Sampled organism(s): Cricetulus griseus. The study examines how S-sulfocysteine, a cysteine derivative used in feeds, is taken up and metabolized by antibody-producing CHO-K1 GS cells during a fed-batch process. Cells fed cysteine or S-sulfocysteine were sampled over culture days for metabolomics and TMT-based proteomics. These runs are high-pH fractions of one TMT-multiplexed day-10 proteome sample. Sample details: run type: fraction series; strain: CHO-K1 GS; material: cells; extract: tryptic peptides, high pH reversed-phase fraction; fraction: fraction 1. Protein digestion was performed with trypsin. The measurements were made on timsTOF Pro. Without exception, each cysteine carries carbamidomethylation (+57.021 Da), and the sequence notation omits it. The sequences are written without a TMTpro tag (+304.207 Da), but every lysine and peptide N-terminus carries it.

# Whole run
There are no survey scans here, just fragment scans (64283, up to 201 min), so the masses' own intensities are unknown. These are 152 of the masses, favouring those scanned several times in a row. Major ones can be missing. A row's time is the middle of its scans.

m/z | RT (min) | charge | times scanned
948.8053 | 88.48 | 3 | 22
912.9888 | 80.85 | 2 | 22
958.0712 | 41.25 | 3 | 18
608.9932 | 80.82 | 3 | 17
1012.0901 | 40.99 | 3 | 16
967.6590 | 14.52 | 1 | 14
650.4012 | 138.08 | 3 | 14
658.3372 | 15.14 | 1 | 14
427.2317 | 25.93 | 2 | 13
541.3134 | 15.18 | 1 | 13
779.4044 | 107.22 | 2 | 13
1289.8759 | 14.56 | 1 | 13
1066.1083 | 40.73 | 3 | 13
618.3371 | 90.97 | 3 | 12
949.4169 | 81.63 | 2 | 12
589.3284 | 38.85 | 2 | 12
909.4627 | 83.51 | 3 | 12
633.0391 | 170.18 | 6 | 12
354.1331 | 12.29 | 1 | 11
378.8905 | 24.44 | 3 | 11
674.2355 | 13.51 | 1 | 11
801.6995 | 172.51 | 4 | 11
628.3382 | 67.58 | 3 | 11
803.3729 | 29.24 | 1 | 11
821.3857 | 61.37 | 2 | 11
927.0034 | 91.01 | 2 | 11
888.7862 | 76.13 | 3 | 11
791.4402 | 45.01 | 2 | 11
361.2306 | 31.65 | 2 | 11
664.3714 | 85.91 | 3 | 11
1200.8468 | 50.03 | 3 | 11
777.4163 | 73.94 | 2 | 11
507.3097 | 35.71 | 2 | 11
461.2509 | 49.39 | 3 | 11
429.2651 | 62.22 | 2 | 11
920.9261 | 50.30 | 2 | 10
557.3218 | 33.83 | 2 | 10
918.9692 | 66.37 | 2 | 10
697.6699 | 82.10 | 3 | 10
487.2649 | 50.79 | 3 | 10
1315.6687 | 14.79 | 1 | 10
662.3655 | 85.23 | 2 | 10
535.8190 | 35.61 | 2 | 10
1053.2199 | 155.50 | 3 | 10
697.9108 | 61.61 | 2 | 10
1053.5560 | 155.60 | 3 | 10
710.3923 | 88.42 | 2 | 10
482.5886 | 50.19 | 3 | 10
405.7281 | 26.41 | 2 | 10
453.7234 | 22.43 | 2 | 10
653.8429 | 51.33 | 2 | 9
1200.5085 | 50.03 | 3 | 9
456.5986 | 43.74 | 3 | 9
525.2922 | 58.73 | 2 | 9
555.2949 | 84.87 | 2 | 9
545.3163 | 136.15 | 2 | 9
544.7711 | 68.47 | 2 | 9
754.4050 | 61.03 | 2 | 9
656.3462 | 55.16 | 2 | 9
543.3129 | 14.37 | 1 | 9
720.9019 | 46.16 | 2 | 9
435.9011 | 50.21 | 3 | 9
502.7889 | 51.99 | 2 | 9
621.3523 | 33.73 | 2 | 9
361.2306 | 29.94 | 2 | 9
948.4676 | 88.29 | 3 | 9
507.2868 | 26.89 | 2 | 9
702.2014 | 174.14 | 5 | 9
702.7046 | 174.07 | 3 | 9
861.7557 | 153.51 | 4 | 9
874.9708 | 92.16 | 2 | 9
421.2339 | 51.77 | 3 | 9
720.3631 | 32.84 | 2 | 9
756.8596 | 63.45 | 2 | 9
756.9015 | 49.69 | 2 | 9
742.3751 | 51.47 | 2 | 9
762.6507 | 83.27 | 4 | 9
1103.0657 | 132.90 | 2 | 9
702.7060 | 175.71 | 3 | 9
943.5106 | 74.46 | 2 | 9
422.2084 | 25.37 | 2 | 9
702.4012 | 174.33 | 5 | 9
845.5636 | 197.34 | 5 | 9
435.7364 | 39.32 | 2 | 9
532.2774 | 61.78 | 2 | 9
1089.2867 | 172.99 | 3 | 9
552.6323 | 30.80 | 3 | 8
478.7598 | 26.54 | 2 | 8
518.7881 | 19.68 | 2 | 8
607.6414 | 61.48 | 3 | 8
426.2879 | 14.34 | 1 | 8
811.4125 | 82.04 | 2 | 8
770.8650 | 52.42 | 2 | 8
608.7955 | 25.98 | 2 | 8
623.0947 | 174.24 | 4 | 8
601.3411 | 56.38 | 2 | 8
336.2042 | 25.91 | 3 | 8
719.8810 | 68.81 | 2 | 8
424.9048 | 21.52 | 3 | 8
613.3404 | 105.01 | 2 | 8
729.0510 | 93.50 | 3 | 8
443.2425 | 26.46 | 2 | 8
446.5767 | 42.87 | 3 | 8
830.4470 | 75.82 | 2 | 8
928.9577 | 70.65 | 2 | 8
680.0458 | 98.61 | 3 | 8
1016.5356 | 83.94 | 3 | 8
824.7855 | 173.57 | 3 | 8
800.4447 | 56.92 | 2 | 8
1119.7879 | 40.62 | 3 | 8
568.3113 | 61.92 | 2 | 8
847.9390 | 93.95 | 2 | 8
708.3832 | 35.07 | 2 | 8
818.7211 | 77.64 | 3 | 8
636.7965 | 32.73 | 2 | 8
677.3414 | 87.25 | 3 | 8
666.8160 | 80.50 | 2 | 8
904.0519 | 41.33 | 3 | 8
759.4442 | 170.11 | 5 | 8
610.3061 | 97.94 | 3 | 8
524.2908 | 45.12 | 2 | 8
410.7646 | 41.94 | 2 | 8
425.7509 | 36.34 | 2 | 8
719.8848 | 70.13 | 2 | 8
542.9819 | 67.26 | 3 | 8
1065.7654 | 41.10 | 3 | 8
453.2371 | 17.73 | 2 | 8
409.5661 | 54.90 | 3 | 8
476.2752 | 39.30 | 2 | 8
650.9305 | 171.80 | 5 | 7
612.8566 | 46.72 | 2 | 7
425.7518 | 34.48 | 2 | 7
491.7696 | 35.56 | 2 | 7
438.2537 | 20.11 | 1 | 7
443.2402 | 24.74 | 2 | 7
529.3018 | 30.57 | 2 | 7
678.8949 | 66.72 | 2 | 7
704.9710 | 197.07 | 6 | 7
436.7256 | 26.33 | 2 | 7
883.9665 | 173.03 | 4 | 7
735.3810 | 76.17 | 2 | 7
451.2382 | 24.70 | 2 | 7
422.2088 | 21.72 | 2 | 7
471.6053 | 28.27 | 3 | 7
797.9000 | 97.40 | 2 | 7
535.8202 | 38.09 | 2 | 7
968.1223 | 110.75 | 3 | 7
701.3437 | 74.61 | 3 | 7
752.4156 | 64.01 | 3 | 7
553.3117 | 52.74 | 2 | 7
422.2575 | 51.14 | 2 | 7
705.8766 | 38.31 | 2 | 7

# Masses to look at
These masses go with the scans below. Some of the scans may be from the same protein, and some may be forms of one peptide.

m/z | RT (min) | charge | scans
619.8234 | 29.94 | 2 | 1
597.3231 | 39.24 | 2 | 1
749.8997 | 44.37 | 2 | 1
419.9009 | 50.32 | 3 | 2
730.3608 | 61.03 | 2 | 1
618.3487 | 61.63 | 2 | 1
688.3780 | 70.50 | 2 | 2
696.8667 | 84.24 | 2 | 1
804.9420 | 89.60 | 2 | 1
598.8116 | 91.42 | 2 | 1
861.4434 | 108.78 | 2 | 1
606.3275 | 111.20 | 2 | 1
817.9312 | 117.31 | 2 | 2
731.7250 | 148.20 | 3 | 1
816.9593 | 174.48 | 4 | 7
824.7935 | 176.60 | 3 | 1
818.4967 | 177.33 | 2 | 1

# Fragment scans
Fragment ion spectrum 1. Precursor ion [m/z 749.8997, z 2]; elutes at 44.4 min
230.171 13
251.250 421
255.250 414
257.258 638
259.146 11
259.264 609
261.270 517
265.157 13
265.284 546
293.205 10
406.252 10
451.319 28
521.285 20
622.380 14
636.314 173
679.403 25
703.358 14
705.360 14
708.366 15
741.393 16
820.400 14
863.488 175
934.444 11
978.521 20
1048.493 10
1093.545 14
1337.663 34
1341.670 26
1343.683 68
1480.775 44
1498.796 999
Top candidate: TDDPSGGNK (high)
From: Heterogeneous nuclear ribonucleoprotein L-like isoform X3 (Hnrnpll, A0A9J7GE43)
Assignments: y1 at 451.32, y3 at 622.38, y4 at 679.40, y6 at 863.49, y7 at 978.52, y8 at 1093.55, b2 at 521.29, b3 at 636.31, b5 at 820.40, b7 at 934.44, b8 at 1048.49, precursor-NH3²⁺ at 741.39, precursor at 1498.80

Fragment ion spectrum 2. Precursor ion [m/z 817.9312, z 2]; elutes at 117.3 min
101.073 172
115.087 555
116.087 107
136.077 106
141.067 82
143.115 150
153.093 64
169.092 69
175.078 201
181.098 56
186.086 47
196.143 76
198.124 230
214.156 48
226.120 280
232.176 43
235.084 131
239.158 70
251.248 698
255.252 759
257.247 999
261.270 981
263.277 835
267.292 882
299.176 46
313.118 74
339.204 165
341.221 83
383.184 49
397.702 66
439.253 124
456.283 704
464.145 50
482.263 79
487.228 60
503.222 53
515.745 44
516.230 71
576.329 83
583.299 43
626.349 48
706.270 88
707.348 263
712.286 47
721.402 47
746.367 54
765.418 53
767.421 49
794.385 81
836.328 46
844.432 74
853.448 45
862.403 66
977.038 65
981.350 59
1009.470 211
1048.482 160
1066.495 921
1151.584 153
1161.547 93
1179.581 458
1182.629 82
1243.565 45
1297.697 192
Top candidate: EGTDSSQGIPQLV (moderate)
From: T-complex protein 1 subunit eta (Cct7, A0A8C2LPX1), if the peptide is right
Assignments: y4 at 456.28, b4 at 707.35, b5 at 794.39, b7 at 1009.47, b8 at 1066.50, b9 at 1179.58, y4-NH3 at 439.25, b8-H2O at 1048.48, a9 at 1151.58, internal IPQ at 339.20

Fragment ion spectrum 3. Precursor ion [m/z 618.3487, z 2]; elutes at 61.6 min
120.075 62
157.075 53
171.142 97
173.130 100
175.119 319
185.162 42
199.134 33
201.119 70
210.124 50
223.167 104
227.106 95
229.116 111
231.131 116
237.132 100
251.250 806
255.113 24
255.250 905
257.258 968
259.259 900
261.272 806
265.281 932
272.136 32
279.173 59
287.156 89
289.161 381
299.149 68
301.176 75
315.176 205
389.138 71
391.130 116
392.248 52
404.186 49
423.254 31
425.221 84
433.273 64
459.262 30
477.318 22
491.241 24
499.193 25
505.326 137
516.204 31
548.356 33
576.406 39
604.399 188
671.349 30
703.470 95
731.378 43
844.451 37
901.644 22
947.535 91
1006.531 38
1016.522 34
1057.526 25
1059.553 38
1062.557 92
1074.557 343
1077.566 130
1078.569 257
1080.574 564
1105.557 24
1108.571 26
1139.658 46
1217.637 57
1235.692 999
Top candidate: SIVVEDNR (high)
From: Mitochondrial import inner membrane translocase subunit Tim21 (Timm21, G3IBV8)
Assignments: y1 at 175.12, y2 at 289.16, y3 at 404.19, y6 at 731.38, y7 at 844.45, b1 at 392.25, b2 at 505.33, b3 at 604.40, b4 at 703.47, b6 at 947.54, y2-NH3 at 272.14, y4-NH3 at 516.20, a3 at 576.41, precursor at 1235.69

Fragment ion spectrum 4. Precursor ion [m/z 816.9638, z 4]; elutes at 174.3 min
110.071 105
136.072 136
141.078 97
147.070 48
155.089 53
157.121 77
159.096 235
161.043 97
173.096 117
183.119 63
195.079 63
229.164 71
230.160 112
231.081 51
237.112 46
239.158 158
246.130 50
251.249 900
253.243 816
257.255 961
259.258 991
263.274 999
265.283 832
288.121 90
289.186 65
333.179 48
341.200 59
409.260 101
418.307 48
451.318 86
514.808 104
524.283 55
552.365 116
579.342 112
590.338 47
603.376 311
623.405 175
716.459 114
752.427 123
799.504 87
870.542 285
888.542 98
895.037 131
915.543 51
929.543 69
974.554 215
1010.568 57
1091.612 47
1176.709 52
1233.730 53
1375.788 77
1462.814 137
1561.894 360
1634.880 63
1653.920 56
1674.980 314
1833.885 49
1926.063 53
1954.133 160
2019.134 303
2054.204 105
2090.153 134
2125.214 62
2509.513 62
Top candidate: INALTAASEAACLIVSVDETIKNPR (high)
From: T-complex protein 1 subunit eta (Cct7, A0A8C2LPX1)
Assignments: y9 at 1375.79, y10 at 1462.81, y11 at 1561.89, y12 at 1674.98, y14²⁺ at 974.55, y15 at 2019.13, y16 at 2090.15, b3 at 603.38, b4 at 716.46, b6 at 888.54, b5-H2O at 799.50, b6-H2O at 870.54, internal ASE at 288.12

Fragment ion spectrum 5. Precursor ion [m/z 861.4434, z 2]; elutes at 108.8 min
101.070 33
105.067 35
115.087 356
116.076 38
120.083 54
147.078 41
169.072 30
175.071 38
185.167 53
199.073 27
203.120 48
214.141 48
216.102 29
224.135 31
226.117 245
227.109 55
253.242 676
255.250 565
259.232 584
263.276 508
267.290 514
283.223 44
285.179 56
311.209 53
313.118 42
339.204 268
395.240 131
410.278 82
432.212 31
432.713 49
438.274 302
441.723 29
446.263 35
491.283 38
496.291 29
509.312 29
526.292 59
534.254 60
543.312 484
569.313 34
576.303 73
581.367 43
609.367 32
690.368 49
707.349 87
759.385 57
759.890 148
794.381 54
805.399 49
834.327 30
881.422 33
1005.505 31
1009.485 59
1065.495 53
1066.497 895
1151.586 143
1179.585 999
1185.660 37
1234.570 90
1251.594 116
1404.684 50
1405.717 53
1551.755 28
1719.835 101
Top candidate: EGTDSSQGIPQLVS (very high)
From: T-complex protein 1 subunit eta (Cct7, A0A8C2LPX1)
Assignments: y4 at 446.26, y5 at 543.31, b2 at 491.28, b4 at 707.35, b5 at 794.38, b6 at 881.42, b7 at 1009.49, b8 at 1066.50, b9 at 1179.59, b11 at 1404.68, y5-NH3 at 526.29, a9 at 1151.59, internal IPQ at 339.20, internal PQLV at 438.27, imm. Q at 101.07

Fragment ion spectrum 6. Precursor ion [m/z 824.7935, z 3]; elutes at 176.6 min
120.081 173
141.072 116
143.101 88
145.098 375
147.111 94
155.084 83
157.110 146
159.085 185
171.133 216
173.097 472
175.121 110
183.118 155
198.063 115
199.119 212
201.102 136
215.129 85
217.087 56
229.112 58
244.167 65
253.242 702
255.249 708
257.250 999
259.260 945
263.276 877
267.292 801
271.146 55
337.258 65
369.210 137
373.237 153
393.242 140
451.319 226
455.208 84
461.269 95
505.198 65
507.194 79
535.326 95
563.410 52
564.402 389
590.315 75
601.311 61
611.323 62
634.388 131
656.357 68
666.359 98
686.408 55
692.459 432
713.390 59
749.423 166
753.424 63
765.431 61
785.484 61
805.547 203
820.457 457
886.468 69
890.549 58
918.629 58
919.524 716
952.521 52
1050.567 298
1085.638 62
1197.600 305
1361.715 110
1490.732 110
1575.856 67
Top candidate: MVVDAVMM[Oxidation]LDELLQLK (very high)
From: T-complex protein 1 subunit eta (Cct7, A0A8C2LPX1)
Assignments: y1 at 451.32, y2 at 564.40, y3 at 692.46, y4 at 805.55, y5 at 918.63, b2 at 535.33, b3 at 634.39, b4 at 749.42, b5 at 820.46, b6 at 919.52, b7 at 1050.57, b8 at 1197.60, b10-CH4SO at 1361.72, internal M[Oxidation]LDE at 505.20, internal MM[Oxidation]LD at 507.19

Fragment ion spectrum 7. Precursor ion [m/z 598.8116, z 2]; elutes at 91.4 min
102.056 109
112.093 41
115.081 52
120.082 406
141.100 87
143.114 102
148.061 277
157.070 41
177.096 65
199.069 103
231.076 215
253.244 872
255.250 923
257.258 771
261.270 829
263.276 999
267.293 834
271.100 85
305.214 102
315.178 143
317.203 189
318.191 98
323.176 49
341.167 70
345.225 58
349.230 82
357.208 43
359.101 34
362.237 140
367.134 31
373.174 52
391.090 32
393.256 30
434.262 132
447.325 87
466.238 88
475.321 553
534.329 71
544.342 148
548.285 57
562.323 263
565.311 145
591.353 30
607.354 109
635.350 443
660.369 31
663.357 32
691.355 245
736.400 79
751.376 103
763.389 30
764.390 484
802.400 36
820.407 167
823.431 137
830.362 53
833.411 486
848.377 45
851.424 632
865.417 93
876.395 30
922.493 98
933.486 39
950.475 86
Top candidate: GLCESVVE (very high)
From: Heterogeneous nuclear ribonucleoprotein L-like isoform X3 (Hnrnpll, A0A9J7GE43)
Assignments: y1 at 148.06, b1 at 362.24, b2 at 475.32, b3 at 635.35, b4 at 764.39, b5 at 851.42, b6 at 950.48, b5-H2O at 833.41, a2 at 447.33, a3 at 607.35, a4 at 736.40, a5 at 823.43, a6 at 922.49, imm. E at 102.06, intact tag at 305.21

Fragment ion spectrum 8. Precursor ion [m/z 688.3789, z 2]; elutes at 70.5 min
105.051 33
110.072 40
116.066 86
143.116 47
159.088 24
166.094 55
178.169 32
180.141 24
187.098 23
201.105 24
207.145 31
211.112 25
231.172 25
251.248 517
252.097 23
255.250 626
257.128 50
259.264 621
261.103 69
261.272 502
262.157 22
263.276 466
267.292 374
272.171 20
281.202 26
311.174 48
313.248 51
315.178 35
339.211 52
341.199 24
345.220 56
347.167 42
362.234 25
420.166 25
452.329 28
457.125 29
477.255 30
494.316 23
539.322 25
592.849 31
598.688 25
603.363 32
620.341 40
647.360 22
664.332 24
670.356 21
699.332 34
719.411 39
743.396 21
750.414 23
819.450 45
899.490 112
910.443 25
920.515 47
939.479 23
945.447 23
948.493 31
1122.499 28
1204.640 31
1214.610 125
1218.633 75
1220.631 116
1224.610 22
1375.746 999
Top candidate: GDLASAEVGPR (low)
From: Aminopeptidase B (Rnpep, A0A8C2MKF9), if the peptide is right
Assignments: y2 at 272.17, y9 at 899.49, b1 at 362.23, b6 at 819.45, b7 at 948.49, precursor at 1375.75

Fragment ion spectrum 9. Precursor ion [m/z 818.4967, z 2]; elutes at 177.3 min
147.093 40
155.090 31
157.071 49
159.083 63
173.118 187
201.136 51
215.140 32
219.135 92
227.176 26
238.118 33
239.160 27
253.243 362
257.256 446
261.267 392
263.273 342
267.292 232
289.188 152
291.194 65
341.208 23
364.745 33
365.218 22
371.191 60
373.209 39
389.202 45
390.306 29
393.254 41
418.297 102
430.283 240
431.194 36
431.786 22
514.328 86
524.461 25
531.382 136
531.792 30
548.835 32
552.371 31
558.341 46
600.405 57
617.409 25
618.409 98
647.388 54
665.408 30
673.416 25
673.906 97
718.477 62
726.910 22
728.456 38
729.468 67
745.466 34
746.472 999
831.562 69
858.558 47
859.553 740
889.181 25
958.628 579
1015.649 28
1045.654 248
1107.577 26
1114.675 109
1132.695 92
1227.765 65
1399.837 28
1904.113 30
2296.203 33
Top candidate: LISQIVSSITASL (very high)
From: Tubulin alpha-1B chain (TUBA1B, P68361) (or a close relative)
Assignments: y2 at 219.14, b1 at 418.30, b2 at 531.38, b3 at 618.41, b4 at 746.47, b5 at 859.55, b6 at 958.63, b7 at 1045.65, b8 at 1132.70, y4-H2O at 373.21, b3-H2O at 600.41, b4-H2O at 728.46, b8-H2O at 1114.68, b9-H2O at 1227.77, b11-H2O at 1399.84, a1 at 390.31, a4 at 718.48, a5 at 831.56, internal IT at 215.14, internal SSIT at 389.20

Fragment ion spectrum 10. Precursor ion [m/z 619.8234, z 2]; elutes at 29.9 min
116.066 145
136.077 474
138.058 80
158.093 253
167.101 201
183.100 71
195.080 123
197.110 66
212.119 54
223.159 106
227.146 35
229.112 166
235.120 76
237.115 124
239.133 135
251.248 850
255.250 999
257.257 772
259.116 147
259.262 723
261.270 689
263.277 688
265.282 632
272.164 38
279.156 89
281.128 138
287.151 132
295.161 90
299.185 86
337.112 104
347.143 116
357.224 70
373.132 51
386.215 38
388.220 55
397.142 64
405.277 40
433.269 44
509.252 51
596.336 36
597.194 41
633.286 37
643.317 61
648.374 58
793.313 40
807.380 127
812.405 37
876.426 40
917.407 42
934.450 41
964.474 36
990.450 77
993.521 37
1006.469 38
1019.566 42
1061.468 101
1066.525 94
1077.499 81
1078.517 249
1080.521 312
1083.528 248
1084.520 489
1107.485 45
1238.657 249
Top candidate: not identified

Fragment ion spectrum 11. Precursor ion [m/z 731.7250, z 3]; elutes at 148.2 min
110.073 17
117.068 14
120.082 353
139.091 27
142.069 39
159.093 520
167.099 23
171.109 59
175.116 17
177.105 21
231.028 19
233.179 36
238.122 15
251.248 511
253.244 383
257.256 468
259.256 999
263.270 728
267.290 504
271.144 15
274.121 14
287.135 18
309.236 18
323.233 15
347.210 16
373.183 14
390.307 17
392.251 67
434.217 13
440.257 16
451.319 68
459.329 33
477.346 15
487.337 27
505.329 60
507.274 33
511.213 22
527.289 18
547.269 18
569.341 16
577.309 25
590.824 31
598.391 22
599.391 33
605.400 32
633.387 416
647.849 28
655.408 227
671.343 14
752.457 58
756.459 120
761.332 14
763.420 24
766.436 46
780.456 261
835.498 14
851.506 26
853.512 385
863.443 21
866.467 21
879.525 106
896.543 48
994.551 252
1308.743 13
Top candidate: SIQFVDWCPTGFK (very high)
From: Tubulin alpha-1B chain (TUBA1B, P68361)
Assignments: y1 at 451.32, y2 at 598.39, y3 at 655.41, y4 at 756.46, y5 at 853.51, y6²⁺ at 507.27, b2 at 505.33, b3 at 633.39, b4 at 780.46, b5 at 879.53, b6 at 994.55, y5-H2O at 835.50, a4 at 752.46, imm. F at 120.08, imm. W at 159.09

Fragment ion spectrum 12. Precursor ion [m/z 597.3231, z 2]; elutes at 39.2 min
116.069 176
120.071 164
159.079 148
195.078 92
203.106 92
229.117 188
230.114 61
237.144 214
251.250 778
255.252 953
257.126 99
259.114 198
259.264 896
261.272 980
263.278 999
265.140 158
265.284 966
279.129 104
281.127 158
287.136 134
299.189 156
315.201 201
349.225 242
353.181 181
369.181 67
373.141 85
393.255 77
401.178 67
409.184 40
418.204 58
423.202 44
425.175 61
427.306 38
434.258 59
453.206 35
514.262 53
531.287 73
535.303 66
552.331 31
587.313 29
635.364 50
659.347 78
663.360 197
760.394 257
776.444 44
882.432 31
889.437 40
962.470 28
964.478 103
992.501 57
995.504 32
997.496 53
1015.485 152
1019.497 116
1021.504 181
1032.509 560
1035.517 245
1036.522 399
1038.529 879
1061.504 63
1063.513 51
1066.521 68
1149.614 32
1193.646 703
Top candidate: ETQIGGER (moderate)
From: T-complex protein 1 subunit eta (Cct7, A0A8C2LPX1), if the peptide is right
Assignments: y4 at 418.20, y5 at 531.29, y6 at 659.35, y7 at 760.39, b1 at 434.26, b2 at 535.30, b3 at 663.36, b4 at 776.44, y2-NH3 at 287.14, y4-NH3 at 401.18, y5-NH3 at 514.26, a3 at 635.36, precursor at 1193.65

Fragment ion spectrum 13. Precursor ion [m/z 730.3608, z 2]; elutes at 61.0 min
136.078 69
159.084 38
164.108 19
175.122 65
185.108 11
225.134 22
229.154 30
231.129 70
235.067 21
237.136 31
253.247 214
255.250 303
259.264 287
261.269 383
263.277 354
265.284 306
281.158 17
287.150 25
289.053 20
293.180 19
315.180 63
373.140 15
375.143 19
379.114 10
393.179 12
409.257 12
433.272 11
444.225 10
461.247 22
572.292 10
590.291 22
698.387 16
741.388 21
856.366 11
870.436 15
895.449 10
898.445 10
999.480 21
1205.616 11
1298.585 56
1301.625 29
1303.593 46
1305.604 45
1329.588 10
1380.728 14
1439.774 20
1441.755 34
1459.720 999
Top candidate: CYLEEQGTR (high)
From: Semaphorin-4C (Sema4c, A0A9J7EY52)
Assignments: y1 at 175.12, y4 at 461.25, y4²⁺ at 231.13, y5 at 590.29, b3 at 741.39, b4 at 870.44, b5 at 999.48, y3-H2O at 315.18, y4-NH3 at 444.23, precursor at 1459.72, imm. Y at 136.08

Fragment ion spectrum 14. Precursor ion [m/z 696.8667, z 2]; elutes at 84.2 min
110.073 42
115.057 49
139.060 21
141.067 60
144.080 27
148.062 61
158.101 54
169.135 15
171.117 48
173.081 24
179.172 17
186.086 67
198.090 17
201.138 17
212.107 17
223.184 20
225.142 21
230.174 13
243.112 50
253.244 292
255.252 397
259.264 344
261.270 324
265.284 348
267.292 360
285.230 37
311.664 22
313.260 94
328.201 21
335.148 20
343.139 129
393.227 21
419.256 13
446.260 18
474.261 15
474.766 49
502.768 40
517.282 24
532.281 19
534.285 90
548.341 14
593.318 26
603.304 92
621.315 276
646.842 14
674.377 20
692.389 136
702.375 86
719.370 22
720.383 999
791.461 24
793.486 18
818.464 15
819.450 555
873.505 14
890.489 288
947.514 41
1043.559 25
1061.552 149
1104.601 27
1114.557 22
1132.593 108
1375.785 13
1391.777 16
Top candidate: NDSVVAGGGAIE (very high)
From: T-complex protein 1 subunit eta (Cct7, A0A8C2LPX1)
Assignments: y1 at 148.06, b1 at 419.26, b2 at 534.29, b3 at 621.32, b4 at 720.38, b5 at 819.45, b6 at 890.49, b7 at 947.51, b9 at 1061.55, b10 at 1132.59, b3-H2O at 603.30, b4-H2O at 702.38, a3 at 593.32, a4 at 692.39, a5 at 791.46, a10 at 1104.60, internal AGG at 186.09

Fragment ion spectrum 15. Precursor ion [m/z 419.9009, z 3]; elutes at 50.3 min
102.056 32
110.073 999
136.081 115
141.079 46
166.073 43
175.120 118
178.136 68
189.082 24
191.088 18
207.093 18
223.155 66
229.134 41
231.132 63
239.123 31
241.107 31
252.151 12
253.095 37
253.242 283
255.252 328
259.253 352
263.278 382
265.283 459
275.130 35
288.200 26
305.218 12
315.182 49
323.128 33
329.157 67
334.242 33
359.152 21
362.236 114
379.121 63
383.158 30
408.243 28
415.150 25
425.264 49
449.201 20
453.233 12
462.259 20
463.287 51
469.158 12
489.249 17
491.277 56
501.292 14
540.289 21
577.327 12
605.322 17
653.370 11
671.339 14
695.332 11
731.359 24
Top candidate: GENLDHLR (very high)
From: Vesicle-associated membrane protein 8 (Vamp8, G3HPZ0)
Assignments: y1 at 175.12, y2 at 288.20, y3 at 425.26, y4 at 540.29, y5 at 653.37, b1 at 362.24, b2 at 491.28, b3 at 605.32, y3-NH3 at 408.24, a1 at 334.24, a2 at 463.29, a3 at 577.33, imm. E at 102.06, imm. H at 110.07

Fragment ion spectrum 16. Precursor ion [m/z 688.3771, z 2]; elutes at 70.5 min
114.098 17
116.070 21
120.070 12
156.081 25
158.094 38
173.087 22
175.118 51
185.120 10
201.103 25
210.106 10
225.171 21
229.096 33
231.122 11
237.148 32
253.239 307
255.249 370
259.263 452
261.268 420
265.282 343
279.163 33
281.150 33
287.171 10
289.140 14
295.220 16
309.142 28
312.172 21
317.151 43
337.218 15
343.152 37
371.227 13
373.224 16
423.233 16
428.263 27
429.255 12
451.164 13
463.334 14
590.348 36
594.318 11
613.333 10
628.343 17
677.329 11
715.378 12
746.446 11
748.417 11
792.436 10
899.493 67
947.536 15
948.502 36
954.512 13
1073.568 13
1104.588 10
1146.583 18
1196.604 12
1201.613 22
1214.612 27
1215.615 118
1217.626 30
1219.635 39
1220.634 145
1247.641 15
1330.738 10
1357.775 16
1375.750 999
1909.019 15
Top candidate: GDLASAEVGPR (high)
From: Aminopeptidase B (Rnpep, A0A8C2MKF9)
Assignments: y1 at 175.12, y4 at 428.26, y6 at 628.34, y7 at 715.38, y9 at 899.49, b3 at 590.35, b5 at 748.42, b7 at 948.50, b9 at 1104.59, y1-NH3 at 158.09, precursor at 1375.75

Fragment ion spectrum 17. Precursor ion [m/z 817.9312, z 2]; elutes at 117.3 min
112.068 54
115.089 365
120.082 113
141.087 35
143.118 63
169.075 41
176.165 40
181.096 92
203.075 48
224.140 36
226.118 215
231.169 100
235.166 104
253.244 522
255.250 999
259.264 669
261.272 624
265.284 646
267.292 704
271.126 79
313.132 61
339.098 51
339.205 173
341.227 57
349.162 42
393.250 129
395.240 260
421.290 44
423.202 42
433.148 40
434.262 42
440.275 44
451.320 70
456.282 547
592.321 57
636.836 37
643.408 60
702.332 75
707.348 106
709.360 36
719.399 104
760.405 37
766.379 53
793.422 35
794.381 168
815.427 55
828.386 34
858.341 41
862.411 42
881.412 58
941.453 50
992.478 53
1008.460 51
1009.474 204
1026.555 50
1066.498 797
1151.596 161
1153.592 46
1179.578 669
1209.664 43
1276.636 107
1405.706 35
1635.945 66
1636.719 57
Against scan 5, this peptide measures about 87.02 Da lighter. Shared peaks include scan 5's b4, b5, b6, b7, b8 and b9. Moved by the same mass: that scan's y5 to 456.28 (y4 here).
Top candidate: EGTDSSQGIPQLV (very high)
From: T-complex protein 1 subunit eta (Cct7, A0A8C2LPX1)
Assignments: y2 at 231.17, y4 at 456.28, b1 at 434.26, b3 at 592.32, b4 at 707.35, b5 at 794.38, b6 at 881.41, b7 at 1009.47, b8 at 1066.50, b9 at 1179.58, b10 at 1276.64

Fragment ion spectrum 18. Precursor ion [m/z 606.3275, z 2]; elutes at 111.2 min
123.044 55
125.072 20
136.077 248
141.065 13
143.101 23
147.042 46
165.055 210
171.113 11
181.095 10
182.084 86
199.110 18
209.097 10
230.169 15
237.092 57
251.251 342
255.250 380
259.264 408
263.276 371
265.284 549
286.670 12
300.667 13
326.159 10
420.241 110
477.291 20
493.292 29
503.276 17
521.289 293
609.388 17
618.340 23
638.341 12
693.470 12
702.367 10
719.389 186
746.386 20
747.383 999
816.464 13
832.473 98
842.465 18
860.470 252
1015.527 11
Top candidate: DTPELVAY (very high)
From: Heterogeneous nuclear ribonucleoprotein L-like isoform X3 (Hnrnpll, A0A9J7GE43)
Assignments: y1 at 182.08, b1 at 420.24, b2 at 521.29, b3 at 618.34, b4 at 747.38, b5 at 860.47, b2-H2O at 503.28, b5-H2O at 842.47, a2 at 493.29, a4 at 719.39, a5 at 832.47, internal VA at 171.11, imm. Y at 136.08

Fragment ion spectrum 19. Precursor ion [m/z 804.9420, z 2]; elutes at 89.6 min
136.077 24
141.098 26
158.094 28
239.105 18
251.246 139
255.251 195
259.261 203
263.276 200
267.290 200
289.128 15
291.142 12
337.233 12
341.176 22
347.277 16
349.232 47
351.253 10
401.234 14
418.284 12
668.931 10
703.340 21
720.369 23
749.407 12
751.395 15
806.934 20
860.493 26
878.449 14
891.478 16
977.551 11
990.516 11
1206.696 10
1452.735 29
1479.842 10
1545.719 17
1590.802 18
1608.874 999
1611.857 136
Top candidate: unknown

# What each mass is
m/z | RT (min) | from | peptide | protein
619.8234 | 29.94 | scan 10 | unknown | -
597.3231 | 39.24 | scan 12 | ETQIGGER (uncertain) | Cct7, if the peptide is right
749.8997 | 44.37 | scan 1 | TDDPSGGNK | Hnrnpll
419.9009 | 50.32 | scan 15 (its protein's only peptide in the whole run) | GENLDHLR | Vamp8 (rests on one peptide)
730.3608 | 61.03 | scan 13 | CYLEEQGTR | Sema4c
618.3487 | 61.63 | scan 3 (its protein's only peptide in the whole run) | SIVVEDNR | Timm21 (rests on one peptide)
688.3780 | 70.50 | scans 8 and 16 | GDLASAEVGPR | Rnpep
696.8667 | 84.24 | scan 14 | NDSVVAGGGAIE | Cct7
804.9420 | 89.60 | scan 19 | unknown | -
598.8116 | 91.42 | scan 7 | GLCESVVE | Hnrnpll
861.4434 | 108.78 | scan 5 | EGTDSSQGIPQLVS | Cct7
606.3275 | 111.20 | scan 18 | DTPELVAY | Hnrnpll
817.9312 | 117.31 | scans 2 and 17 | EGTDSSQGIPQLV | Cct7
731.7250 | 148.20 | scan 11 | SIQFVDWCPTGFK | TUBA1B
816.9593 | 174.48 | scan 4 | INALTAASEAACLIVSVDETIKNPR | Cct7
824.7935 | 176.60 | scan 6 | MVVDAVMM[Oxidation]LDELLQLK | Cct7
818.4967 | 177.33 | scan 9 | LISQIVSSITASL | TUBA1B (or a close relative)

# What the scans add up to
- Scans 1, 7 and 18: 3 peptides of Heterogeneous nuclear ribonucleoprotein L-like isoform X3 (Hnrnpll, A0A9J7GE43). These scans cover residues 139-146, 216-224 and 367-374 of its 599 residues.
- Scans 4, 5, 6, 14 and 17: 5 peptides of T-complex protein 1 subunit eta (Cct7, A0A8C2LPX1). These scans cover residues 11-24, 178-193, 402-413 and 500-524 of its 543 residues. Scans 2 and 12 may belong here too.
- Scans 9 and 11: 2 peptides of Tubulin alpha-1B chain (TUBA1B, P68361). These scans cover residues 230-242 and 340-352 of its 451 residues. 1 of the peptides could also come from a close relative.